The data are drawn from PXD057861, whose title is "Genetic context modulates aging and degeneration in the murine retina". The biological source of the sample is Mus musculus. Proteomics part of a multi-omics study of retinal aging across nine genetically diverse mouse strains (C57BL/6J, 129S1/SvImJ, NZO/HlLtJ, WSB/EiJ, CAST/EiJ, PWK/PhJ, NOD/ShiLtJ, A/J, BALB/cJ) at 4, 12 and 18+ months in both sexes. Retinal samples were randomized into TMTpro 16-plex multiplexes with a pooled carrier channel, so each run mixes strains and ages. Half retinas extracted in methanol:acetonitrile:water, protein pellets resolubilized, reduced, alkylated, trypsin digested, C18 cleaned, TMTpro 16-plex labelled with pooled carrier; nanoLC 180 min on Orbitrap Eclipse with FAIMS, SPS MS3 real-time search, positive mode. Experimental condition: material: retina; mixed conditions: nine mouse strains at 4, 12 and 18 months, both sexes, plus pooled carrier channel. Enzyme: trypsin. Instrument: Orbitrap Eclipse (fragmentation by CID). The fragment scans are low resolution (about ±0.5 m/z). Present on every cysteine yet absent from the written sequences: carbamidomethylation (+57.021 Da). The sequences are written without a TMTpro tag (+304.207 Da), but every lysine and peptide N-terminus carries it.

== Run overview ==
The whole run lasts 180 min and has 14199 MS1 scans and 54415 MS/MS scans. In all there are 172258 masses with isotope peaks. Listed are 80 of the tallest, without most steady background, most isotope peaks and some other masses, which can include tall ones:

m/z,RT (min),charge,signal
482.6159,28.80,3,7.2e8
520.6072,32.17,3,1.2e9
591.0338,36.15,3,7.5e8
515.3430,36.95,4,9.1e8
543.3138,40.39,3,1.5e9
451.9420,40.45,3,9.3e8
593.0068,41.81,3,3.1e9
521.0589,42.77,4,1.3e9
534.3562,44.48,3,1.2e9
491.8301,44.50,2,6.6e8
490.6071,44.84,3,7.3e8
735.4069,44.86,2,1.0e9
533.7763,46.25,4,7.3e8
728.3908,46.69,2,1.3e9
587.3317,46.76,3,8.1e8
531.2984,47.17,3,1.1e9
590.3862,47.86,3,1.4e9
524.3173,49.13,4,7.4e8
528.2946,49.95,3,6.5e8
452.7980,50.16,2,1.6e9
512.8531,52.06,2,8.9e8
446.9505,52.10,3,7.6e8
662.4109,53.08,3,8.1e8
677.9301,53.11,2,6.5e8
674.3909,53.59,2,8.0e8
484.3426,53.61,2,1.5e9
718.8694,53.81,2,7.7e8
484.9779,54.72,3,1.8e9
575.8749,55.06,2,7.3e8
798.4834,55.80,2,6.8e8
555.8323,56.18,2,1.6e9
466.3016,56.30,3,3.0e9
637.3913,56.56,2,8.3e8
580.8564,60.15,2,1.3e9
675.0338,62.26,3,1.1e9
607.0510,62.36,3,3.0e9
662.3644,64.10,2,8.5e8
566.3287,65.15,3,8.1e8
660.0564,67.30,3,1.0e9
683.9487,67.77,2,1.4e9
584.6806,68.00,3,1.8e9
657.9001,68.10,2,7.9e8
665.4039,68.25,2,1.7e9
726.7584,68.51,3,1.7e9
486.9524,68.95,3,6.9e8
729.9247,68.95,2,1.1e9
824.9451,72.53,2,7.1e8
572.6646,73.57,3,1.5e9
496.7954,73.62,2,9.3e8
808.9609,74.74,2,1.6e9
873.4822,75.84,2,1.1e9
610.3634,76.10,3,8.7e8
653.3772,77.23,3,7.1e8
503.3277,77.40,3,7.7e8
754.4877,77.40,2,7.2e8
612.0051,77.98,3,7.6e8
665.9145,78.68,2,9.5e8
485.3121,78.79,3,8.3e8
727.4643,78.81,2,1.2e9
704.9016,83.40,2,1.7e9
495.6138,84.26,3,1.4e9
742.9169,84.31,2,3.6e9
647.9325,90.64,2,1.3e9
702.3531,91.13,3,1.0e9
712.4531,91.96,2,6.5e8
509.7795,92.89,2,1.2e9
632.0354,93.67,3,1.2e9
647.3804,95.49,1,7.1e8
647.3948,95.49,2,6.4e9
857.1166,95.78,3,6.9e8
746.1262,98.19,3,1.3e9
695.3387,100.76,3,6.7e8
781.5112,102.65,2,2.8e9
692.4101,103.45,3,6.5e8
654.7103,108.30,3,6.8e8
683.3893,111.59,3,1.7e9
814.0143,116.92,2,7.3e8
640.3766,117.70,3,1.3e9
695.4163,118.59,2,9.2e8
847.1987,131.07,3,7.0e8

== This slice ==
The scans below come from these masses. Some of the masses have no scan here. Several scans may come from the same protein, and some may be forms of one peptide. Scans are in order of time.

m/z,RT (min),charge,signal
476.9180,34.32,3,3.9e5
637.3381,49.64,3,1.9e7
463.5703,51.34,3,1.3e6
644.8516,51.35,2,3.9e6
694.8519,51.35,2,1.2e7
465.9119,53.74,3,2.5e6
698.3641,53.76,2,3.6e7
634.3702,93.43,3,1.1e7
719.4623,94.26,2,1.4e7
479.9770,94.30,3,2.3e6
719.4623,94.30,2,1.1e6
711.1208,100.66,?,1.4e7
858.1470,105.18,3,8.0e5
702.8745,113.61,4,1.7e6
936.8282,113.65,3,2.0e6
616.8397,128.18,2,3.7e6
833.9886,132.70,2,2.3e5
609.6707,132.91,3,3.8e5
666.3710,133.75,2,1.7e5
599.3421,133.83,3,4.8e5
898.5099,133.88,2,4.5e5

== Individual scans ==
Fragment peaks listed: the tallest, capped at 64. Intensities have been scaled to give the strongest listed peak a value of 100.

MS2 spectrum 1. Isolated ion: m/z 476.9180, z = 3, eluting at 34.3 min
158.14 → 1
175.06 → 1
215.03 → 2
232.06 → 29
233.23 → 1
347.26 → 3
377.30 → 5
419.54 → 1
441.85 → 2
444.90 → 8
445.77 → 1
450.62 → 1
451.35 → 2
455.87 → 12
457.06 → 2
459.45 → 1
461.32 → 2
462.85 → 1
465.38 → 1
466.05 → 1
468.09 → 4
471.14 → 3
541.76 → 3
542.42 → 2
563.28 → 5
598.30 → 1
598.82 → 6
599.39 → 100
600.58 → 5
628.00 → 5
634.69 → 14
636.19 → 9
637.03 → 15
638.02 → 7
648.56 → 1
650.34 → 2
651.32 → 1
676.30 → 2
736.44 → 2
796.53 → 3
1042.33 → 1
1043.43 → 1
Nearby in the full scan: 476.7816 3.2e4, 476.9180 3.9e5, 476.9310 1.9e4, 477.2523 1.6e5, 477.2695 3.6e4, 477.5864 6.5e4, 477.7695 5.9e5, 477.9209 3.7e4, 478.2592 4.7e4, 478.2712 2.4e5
Explained peaks: 215.03 is y2-NH3, 232.06 is y2, 347.26 is y3, 377.30 is b3++, 461.32 is b1, 471.14 is precursor-H2O+++, 541.76 is b6++, 563.28 is y5, 599.39 is b7++, 628.00 is b8++, 676.30 is y6, 736.44 is b3-NH3
Hits:
#1 RYELSEDGR | very high, 99%
Protein: Inactive phospholipase C-like protein 1 (Plcl1, Q3USB7)

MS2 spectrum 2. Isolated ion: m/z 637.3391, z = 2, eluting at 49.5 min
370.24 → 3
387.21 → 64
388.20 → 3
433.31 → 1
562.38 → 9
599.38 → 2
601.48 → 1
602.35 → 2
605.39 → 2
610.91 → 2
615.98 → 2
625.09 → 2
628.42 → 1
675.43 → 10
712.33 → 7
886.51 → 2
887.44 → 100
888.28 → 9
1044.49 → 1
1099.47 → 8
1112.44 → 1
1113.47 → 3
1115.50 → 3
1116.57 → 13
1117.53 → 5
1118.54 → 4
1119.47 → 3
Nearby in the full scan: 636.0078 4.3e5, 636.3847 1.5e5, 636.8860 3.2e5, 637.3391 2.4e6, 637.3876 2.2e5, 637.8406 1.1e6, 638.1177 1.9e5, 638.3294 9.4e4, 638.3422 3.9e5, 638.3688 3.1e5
Explained peaks: 370.24 is y3-NH3, 387.21 is y3, 388.20 is y3 isotope, 433.31 is b2, 562.38 is b3, 675.43 is b4, 712.33 is y6, 887.44 is b6, 888.28 is b6 isotope, 1099.47 is b8
Hits:
#1 GAELPDPDR | very high, 99%
Protein: Cell adhesion molecule 2 (Cadm2, Q8BLQ9)

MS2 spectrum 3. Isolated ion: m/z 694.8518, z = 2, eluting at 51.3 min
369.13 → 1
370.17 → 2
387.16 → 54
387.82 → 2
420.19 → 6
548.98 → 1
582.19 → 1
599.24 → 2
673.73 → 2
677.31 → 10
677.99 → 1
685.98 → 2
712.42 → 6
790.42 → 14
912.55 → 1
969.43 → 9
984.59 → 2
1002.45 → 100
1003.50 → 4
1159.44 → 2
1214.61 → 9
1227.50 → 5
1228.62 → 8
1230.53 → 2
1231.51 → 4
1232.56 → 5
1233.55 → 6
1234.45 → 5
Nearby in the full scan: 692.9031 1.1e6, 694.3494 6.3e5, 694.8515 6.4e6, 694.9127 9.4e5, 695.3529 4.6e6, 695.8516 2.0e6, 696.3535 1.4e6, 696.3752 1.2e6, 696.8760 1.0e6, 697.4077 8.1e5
Relative to scan 2, the neutral mass is about 115.03 Da heavier. The peaks in common include that scan's y3 and y6. Moved by the same mass: scan 2's b3 to 677.31 (b4 here), b4 to 790.42 (b5 here), b6 to 1002.45 (b7 here), b8 to 1214.61 (b9 here).
Explained peaks: 369.13 is y3-H2O, 370.17 is y3-NH3, 387.16 is y3, 420.19 is b1, 677.31 is b4, 712.42 is y6, 790.42 is b5, 969.43 is y9, 1002.45 is b7, 1003.50 is b7 isotope, 1214.61 is b9
Hits:
#1 DGAELPDPDR | very high, 99%
Protein: Cell adhesion molecule 2 (Cadm2, Q8BLQ9)

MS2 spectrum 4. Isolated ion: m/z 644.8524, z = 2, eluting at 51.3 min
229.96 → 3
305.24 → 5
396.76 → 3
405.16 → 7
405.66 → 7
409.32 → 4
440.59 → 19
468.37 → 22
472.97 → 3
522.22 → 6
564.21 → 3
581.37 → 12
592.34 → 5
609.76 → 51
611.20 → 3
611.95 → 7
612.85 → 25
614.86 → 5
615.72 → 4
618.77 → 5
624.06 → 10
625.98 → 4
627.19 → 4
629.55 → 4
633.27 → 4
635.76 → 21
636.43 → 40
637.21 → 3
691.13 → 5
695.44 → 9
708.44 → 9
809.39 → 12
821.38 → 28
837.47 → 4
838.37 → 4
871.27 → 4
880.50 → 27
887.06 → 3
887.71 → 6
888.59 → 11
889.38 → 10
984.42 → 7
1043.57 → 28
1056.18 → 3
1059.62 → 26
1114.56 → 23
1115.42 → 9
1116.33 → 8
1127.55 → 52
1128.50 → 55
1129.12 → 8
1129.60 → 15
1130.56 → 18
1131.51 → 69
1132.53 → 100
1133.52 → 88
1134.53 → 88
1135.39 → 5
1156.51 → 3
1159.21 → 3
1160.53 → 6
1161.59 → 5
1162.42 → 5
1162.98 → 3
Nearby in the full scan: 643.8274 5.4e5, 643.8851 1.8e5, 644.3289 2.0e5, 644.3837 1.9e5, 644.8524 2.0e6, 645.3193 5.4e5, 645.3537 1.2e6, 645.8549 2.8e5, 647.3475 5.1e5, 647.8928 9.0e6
Explained peaks: 409.32 is y3, 468.37 is b1, 581.37 is b2, 635.76 is precursor-H2O++, 695.44 is b3, 708.44 is y6, 809.39 is b4, 821.38 is y7, 880.50 is b5, 1043.57 is b6, 1114.56 is b7, 1115.42 is b7 isotope
Hits:
#1 YLNNAYAR | very high, 99%
Protein: Chloride intracellular channel protein 6 (Clic6, Q8BHB9)

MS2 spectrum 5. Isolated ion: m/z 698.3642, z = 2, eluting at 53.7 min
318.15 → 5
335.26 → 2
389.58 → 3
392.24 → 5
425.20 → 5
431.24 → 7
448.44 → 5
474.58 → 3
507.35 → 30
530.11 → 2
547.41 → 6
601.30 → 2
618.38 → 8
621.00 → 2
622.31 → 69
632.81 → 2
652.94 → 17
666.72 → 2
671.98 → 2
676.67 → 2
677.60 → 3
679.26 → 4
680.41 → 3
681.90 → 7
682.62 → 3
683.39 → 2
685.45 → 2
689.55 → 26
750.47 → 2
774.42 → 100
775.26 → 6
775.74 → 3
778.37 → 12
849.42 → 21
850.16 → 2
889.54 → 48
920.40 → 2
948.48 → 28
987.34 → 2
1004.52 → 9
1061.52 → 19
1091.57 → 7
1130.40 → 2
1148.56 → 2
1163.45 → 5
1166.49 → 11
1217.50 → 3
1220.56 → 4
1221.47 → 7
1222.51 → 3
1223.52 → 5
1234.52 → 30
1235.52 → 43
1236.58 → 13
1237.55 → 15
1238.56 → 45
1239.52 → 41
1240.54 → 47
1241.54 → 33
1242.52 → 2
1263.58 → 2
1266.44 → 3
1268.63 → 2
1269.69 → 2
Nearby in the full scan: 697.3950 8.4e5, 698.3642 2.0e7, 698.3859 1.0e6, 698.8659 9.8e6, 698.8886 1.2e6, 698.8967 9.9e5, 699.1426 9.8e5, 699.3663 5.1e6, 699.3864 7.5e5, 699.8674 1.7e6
Explained peaks: 318.15 is y2-NH3, 335.26 is y2, 392.24 is b1, 431.24 is y3-NH3, 507.35 is b2, 547.41 is y4, 618.38 is y5, 622.31 is b3, 679.26 is b4, 689.55 is precursor-H2O++, 750.47 is a5, 774.42 is y7, 775.26 is y7 isotope, 778.37 is b5, 849.42 is b6, 889.54 is y8, 948.48 is b7, 1004.52 is y9, 1061.52 is b8, 1221.47 is b9, 1222.51 is b9 isotope
Hits:
#1 SDDGVAVICR | very high, 99%
Protein: Cell adhesion molecule 2 (Cadm2, Q8BLQ9)

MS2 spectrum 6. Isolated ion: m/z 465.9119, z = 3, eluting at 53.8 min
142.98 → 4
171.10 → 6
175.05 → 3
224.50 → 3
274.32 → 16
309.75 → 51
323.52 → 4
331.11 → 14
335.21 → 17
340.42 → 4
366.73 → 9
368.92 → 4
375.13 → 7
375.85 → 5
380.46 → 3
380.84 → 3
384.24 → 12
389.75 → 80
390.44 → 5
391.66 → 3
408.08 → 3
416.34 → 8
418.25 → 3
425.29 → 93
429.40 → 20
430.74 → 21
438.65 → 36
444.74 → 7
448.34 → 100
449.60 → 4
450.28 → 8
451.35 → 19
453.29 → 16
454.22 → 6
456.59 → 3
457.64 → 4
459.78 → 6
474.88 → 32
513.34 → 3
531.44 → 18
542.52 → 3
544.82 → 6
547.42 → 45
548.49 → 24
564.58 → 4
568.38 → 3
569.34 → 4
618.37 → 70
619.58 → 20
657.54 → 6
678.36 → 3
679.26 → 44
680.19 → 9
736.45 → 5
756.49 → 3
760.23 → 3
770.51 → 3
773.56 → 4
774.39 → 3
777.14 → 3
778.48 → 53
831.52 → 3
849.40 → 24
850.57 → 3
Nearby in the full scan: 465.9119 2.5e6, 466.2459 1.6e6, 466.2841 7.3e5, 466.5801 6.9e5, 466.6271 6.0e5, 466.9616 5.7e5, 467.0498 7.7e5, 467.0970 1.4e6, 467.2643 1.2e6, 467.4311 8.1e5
Same neutral mass as scan 5, at another charge and at about the same time. Recurring here: scan 5's b4, b5, b6, y2, y4 and y5.
Explained peaks: 175.05 is y1, 274.32 is y4++, 309.75 is y5++, 335.21 is y2, 389.75 is b5++, 425.29 is b6++, 448.34 is y3, 474.88 is b7++, 531.44 is b8++, 547.42 is y4, 618.37 is y5, 679.26 is b4, 680.19 is b4 isotope, 778.48 is b5, 849.40 is b6, 850.57 is b6 isotope
Hits:
#1 SDDGVAVICR | very high, 99%
Protein: Cell adhesion molecule 2 (Cadm2, Q8BLQ9)

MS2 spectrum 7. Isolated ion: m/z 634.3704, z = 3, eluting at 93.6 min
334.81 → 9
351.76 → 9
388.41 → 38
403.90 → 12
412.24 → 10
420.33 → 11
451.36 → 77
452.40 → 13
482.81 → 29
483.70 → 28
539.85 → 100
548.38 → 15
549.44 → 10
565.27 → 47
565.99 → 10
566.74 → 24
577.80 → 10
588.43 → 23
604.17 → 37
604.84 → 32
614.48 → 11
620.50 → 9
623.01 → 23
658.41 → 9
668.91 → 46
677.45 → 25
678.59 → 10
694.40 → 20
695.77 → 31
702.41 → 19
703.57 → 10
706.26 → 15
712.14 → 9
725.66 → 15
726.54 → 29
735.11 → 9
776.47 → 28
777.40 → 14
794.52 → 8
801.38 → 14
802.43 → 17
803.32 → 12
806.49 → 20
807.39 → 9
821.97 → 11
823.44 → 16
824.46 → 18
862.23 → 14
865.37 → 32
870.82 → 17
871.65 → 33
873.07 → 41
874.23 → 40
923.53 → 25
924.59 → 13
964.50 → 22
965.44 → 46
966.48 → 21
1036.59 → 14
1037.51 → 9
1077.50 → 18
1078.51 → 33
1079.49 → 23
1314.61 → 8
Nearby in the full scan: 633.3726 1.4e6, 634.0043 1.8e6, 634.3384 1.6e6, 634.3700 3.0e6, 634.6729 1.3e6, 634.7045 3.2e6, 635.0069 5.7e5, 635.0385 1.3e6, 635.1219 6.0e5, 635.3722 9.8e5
Explained peaks: 351.76 is y3++, 451.36 is y1, 452.40 is y1 isotope, 588.43 is y2, 702.41 is y3, 703.57 is y3 isotope, 776.47 is b5, 777.40 is b5 isotope, 865.37 is y4, 923.53 is b6, 924.59 is b6 isotope, 1036.59 is b7, 1037.51 is b7 isotope
Hits:
#1 MIGGLFIYNHK | high, 90%
Protein: AP-2 complex subunit mu (Ap2m1, P84091)

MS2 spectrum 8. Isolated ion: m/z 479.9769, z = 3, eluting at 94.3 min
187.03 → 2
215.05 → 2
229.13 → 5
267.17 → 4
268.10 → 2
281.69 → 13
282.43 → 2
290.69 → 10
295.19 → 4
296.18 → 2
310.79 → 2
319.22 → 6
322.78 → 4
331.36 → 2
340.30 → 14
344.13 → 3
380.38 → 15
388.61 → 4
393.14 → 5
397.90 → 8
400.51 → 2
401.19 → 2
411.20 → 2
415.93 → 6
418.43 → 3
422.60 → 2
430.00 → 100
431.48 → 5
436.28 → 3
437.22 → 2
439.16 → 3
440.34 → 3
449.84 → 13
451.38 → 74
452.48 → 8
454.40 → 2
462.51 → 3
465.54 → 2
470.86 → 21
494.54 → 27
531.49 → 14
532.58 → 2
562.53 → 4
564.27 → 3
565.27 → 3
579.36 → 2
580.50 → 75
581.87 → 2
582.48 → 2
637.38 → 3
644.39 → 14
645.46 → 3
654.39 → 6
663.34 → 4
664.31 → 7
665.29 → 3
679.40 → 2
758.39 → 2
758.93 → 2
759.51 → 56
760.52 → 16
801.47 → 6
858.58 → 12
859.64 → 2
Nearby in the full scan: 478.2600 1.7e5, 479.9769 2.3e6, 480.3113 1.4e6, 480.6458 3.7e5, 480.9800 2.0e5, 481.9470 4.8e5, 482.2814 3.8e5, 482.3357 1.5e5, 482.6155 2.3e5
Explained peaks: 290.69 is y2++, 340.30 is y3++, 380.38 is b4++, 397.90 is y4++, 418.43 is b1, 430.00 is b5++, 451.38 is y1, 452.48 is y1 isotope, 494.54 is b6++, 531.49 is b2, 532.58 is b2 isotope, 580.50 is y2, 644.39 is b3, 645.46 is b3 isotope, 679.40 is y3, 759.51 is b4, 760.52 is b4 isotope, 858.58 is b5, 859.64 is b5 isotope
Hits:
#1 LILDVEK | very high, 99%
Protein: Synaptic vesicle membrane protein VAT-1 homolog-like (Vat1l, Q80TB8)

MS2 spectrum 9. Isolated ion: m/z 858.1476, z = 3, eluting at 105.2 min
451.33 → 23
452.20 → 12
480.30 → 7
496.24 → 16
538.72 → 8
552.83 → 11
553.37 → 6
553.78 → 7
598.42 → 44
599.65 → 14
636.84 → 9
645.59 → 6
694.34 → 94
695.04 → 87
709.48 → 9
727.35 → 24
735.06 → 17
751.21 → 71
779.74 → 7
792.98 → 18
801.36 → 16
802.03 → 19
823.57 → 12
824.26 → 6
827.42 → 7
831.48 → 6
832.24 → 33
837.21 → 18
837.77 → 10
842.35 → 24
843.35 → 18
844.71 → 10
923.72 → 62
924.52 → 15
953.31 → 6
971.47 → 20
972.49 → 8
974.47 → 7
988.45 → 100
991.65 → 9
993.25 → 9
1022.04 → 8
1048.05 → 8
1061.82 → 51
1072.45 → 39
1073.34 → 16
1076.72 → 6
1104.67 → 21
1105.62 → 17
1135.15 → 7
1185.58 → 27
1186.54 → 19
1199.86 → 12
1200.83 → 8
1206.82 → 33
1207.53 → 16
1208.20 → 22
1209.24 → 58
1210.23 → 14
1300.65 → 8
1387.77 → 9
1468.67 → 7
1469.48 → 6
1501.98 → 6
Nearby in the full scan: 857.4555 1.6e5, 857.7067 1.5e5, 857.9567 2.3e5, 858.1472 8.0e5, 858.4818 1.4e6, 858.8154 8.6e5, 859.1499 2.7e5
Explained peaks: 451.33 is y1, 496.24 is b6++, 552.83 is b7++, 598.42 is y2, 636.84 is b9++, 694.34 is b10++, 709.48 is y3-H2O, 727.35 is y3, 735.06 is y10++, 751.21 is b11++, 801.36 is b12++, 842.35 is y4, 923.72 is b14++, 971.47 is y5, 972.49 is y5 isotope, 974.47 is b6-NH3, 988.45 is b15++, 991.65 is b6, 1061.82 is b16++, 1072.45 is y6, 1073.34 is y6 isotope, 1076.72 is a7, 1104.67 is b7, 1105.62 is b7 isotope, 1185.58 is y7, 1186.54 is y7 isotope, 1300.65 is y8, 1387.77 is b10, 1468.67 is y10, 1469.48 is y10 isotope
Hits:
#1 RLFVGNLPADITEDEFK | very high, 99%
Protein: Splicing factor, proline- and glutamine-rich (Sfpq, Q8VIJ6)

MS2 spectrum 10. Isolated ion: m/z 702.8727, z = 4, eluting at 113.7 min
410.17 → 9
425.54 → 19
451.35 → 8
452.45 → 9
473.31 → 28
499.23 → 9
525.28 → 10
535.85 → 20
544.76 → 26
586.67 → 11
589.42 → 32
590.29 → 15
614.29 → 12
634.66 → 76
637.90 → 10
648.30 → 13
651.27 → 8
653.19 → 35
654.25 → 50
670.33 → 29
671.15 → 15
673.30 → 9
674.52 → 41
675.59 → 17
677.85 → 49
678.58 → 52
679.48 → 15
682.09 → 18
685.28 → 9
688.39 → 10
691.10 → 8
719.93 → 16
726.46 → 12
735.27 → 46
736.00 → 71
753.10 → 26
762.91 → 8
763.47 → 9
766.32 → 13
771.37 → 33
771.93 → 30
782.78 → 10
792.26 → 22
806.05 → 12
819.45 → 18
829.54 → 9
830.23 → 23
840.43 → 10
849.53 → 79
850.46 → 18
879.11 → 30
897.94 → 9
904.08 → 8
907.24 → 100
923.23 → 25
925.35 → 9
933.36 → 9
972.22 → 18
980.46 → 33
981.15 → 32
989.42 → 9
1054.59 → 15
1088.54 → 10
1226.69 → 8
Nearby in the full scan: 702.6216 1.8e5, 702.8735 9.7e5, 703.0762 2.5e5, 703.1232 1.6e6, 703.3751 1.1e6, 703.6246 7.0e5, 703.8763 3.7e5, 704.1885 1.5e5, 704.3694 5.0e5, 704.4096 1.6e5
Explained peaks: 589.42 is b4, 590.29 is b4 isotope, 634.66 is y8++, 651.27 is y5, 654.25 is y14+++, 670.33 is b10++, 677.85 is y9++, 735.27 is y10++, 771.37 is b12++, 792.26 is y11++, 849.53 is b6 or y12++, 907.24 is y13++, 980.46 is y14++, 1226.69 is b9
Hits:
#1 GIGGIFFDDLDSPSKEEAFR | high, 90%
Protein: Oxygen-dependent coproporphyrinogen-III oxidase, mitochondrial (Cpox, P36552)

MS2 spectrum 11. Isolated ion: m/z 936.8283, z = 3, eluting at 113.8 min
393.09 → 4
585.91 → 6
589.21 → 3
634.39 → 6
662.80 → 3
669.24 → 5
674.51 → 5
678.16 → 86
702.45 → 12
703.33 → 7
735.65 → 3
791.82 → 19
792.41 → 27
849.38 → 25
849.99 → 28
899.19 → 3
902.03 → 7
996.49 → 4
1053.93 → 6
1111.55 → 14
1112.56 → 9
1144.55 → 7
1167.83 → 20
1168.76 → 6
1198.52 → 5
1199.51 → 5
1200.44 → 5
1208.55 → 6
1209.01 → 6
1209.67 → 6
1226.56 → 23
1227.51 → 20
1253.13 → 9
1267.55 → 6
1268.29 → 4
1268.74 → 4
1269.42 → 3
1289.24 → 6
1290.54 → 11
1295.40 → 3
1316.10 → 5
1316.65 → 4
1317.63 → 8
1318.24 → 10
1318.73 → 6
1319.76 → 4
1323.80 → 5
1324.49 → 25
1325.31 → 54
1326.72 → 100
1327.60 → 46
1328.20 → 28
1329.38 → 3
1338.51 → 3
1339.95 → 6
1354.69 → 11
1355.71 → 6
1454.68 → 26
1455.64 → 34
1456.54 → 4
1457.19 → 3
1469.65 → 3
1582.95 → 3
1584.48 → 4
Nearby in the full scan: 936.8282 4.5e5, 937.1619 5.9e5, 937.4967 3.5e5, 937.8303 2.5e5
The same neutral mass as scan 10, at another charge and at about the same time. Shared peaks include scan 10's b4, b9, y9++ and y11++.
Explained peaks: 393.09 is y3, 585.91 is y7++, 589.21 is b4, 678.16 is y9++, 702.45 is b5, 703.33 is b5 isotope, 792.41 is y11++, 849.38 is b6 or y12++, 996.49 is b7, 1053.93 is y15++, 1111.55 is b8, 1112.56 is b8 isotope, 1167.83 is y18++, 1226.56 is b9, 1227.51 is b9 isotope, 1267.55 is y8, 1317.63 is b19++, 1354.69 is y9, 1355.71 is y9 isotope, 1454.68 is b11, 1469.65 is y10
Hits:
#1 GIGGIFFDDLDSPSKEEAFR | very high, 99%
Protein: Oxygen-dependent coproporphyrinogen-III oxidase, mitochondrial (Cpox, P36552)

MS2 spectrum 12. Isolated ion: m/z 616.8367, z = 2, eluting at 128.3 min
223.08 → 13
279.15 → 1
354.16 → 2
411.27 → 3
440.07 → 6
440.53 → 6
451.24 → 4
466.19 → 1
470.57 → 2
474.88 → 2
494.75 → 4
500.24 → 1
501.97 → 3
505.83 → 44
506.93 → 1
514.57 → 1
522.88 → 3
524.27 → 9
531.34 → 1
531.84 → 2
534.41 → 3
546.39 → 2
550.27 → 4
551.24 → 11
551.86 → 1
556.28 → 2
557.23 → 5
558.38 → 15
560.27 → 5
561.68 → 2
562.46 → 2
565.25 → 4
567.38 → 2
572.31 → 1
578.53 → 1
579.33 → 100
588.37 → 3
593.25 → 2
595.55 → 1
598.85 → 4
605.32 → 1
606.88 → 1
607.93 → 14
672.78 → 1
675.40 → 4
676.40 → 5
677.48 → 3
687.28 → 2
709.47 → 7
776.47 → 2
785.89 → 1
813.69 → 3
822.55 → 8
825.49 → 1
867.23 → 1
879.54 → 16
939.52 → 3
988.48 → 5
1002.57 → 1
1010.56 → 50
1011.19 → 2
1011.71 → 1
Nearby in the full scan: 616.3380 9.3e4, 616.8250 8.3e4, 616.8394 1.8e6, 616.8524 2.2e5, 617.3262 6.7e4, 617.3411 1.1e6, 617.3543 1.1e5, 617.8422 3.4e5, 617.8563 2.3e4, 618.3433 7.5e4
Explained peaks: 223.08 is y2, 411.27 is y4, 524.27 is y5, 546.39 is b2, 607.93 is precursor-H2O++, 709.47 is b3, 822.55 is b4, 879.54 is b5, 1010.56 is b6
Hits:
#1 QLYLGMFG | very high, 99%
Protein: Tetratricopeptide repeat protein 9C (Ttc9c, Q810A3)

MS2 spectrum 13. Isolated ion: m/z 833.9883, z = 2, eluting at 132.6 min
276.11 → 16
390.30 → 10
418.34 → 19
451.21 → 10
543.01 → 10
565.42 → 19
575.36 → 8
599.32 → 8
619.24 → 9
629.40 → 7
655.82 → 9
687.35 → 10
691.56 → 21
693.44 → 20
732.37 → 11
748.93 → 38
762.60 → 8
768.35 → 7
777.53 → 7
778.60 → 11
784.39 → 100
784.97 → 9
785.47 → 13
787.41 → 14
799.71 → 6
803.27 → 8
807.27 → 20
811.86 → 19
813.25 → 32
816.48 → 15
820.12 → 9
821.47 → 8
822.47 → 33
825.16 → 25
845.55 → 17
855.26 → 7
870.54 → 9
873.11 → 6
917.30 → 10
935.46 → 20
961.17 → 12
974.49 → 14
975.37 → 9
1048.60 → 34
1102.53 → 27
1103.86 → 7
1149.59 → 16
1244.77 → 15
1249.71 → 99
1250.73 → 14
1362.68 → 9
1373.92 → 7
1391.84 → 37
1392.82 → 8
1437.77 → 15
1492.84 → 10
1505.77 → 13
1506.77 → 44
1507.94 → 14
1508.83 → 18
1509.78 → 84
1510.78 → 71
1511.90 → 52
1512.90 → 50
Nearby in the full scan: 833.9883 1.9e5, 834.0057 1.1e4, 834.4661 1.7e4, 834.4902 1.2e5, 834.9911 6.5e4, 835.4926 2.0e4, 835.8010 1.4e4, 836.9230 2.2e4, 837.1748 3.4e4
Explained peaks: 276.11 is y2, 390.30 is a1, 418.34 is b1, 543.01 is y9-H2O++, 565.42 is b2, 619.24 is y5, 693.44 is b3, 732.37 is y6, 822.47 is b4, 825.16 is precursor-H2O++, 845.55 is y7, 935.46 is b5, 974.49 is y8, 975.37 is y8 isotope, 1048.60 is b6, 1102.53 is y9, 1149.59 is b7, 1244.77 is b8-H2O, 1249.71 is y10, 1250.73 is y10 isotope, 1373.92 is b9-H2O, 1391.84 is b9, 1392.82 is b9 isotope, 1492.84 is b10
Hits:
#1 LFQELLTLETR | very high, 99%
Protein: GTP-binding protein Di-Ras1 (Diras1, Q91Z61)

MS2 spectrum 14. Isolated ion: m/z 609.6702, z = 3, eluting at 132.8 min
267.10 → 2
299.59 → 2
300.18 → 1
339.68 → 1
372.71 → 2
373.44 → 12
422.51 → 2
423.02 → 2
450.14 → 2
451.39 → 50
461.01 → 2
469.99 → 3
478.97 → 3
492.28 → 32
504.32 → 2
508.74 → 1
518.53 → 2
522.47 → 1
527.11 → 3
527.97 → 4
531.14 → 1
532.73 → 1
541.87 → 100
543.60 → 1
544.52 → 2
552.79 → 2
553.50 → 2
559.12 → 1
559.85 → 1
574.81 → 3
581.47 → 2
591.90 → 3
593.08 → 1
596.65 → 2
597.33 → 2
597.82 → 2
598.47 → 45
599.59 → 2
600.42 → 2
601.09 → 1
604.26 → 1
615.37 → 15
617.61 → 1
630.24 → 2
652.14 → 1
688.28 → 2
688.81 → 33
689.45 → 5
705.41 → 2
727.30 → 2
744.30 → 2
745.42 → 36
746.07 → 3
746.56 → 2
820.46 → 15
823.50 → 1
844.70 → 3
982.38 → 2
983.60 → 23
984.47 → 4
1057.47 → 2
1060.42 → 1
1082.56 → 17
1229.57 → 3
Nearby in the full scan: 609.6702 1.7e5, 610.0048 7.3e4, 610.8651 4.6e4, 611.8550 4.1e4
Explained peaks: 373.44 is y3++, 423.02 is y4++, 451.39 is y1, 492.28 is b5++, 541.87 is b6++, 581.47 is y2-NH3, 598.47 is y2, 599.59 is y2 isotope, 615.37 is b7++, 688.81 is b8++, 745.42 is y3, 820.46 is b4, 844.70 is y4, 983.60 is b5, 984.47 is b5 isotope, 1082.56 is b6, 1229.57 is b7
Hits:
#1 DVWDYVFFK | very high, 99%
Protein: Leucine--tRNA ligase, cytoplasmic (Lars1, Q8BMJ2)

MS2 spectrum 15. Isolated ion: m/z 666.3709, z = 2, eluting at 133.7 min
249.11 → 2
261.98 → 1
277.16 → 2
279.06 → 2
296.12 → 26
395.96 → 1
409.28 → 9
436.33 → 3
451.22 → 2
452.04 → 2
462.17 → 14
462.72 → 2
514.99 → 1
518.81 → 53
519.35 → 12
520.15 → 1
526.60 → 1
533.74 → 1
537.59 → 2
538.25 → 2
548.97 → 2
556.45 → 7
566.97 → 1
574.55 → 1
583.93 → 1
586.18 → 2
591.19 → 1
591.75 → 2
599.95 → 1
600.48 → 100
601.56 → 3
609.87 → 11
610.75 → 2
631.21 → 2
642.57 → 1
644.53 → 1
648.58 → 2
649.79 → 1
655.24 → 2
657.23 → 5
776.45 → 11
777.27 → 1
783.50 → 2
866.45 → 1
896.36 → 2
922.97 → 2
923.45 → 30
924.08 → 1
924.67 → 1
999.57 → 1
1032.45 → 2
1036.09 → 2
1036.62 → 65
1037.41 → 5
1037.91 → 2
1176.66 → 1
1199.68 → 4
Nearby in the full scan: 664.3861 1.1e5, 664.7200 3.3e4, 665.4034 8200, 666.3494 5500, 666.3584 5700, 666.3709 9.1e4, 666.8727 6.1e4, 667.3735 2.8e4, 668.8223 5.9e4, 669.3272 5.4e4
Compared with scan 7, the neutral mass is about 569.36 Da lighter. The peaks in common include that scan's b5, b6 and b7. Shifted by that mass: that scan's y4 to 296.12 (y2 here).
Explained peaks: 279.06 is y2-NH3, 296.12 is y2, 409.28 is y3, 436.33 is b1, 538.25 is y4-H2O, 556.45 is y4, 657.23 is precursor-H2O++, 776.45 is b5, 777.27 is b5 isotope, 896.36 is y8, 923.45 is b6, 1036.62 is b7, 1199.68 is b8
Hits:
#1 MIGGLFIYN | very high, 99%
Protein: AP-2 complex subunit mu (Ap2m1, P84091)

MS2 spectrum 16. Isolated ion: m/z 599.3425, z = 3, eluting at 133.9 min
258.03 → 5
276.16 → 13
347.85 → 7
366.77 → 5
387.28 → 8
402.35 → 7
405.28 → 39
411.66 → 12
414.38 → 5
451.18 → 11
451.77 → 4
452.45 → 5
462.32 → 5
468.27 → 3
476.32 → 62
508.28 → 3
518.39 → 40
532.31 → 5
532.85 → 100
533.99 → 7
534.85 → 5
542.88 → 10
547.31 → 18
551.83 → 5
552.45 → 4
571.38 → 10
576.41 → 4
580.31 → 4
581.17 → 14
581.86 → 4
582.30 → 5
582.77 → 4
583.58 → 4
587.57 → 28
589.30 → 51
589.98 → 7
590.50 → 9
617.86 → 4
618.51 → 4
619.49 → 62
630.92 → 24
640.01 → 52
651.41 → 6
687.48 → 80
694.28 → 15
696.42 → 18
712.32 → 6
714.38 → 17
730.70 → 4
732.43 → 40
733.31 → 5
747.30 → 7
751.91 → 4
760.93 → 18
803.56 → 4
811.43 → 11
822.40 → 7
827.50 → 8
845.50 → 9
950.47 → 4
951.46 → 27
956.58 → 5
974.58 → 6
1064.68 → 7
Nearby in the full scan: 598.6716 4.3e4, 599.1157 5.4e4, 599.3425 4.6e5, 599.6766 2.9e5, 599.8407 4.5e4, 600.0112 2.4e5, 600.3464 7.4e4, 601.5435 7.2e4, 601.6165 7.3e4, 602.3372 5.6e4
Relative to scan 13, the neutral mass is about 129.04 Da heavier. Shared peaks include that scan's y2, y5, y6, y7 and y8. Moved by the same mass: that scan's b1 to 547.31 (b2 here), b2 to 694.28 (b3 here), b3 to 822.40 (b4 here), b4 to 951.46 (b5 here), b5 to 1064.68 (b6 here).
Explained peaks: 276.16 is y2, 366.77 is y6++, 387.28 is y3-H2O, 405.28 is y3, 476.32 is b5++, 518.39 is y4, 532.85 is b6++, 542.88 is y9-H2O++, 547.31 is b2, 551.83 is y9++, 589.30 is b7++, 619.49 is y5, 630.92 is b8-H2O++, 640.01 is b8++, 687.48 is b9-H2O++, 694.28 is b3, 696.42 is b9++, 714.38 is y6-H2O, 732.43 is y6, 733.31 is y6 isotope, 760.93 is b10++, 811.43 is b11++, 822.40 is b4, 827.50 is y7-H2O, 845.50 is y7, 951.46 is b5, 974.58 is y8, 1064.68 is b6
Hits:
#1 ELFQELLTLETR | very high, 99%
Protein: GTP-binding protein Di-Ras1 (Diras1, Q91Z61)

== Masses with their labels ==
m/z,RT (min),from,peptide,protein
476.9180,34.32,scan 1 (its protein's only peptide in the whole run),RYELSEDGR,Plcl1 (rests on one peptide)
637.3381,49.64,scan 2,GAELPDPDR,Cadm2
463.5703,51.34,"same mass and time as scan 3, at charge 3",DGAELPDPDR,Cadm2
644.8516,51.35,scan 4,YLNNAYAR,Clic6
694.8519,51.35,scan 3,DGAELPDPDR,Cadm2
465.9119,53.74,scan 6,SDDGVAVICR,Cadm2
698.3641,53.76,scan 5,SDDGVAVICR,Cadm2
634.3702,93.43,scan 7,MIGGLFIYNHK,Ap2m1
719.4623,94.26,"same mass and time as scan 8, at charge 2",LILDVEK,Vat1l
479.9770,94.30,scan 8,LILDVEK,Vat1l
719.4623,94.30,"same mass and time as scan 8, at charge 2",LILDVEK,Vat1l
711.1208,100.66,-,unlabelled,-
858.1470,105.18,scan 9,RLFVGNLPADITEDEFK,Sfpq
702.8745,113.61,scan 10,GIGGIFFDDLDSPSKEEAFR,Cpox
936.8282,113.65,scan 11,GIGGIFFDDLDSPSKEEAFR,Cpox
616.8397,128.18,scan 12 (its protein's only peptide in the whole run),QLYLGMFG,Ttc9c (rests on one peptide)
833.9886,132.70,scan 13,LFQELLTLETR,Diras1
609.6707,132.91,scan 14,DVWDYVFFK,Lars1
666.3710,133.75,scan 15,MIGGLFIYN,Ap2m1
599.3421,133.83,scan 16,ELFQELLTLETR,Diras1
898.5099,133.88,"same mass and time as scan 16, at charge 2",ELFQELLTLETR,Diras1

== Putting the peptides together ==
- Scans 2, 3, 5 and 6: 3 peptides of Cell adhesion molecule 2 (Cadm2, Q8BLQ9). These scans cover residues 195-204 and 264-273 of its 435 residues.
- Scans 7 and 15: 2 peptides of AP-2 complex subunit mu (Ap2m1, P84091). These scans cover residues 1-11 of its 435 residues.
- Scans 13 and 16: 2 peptides of GTP-binding protein Di-Ras1 (Diras1, Q91Z61). These scans cover residues 159-170 of its 198 residues.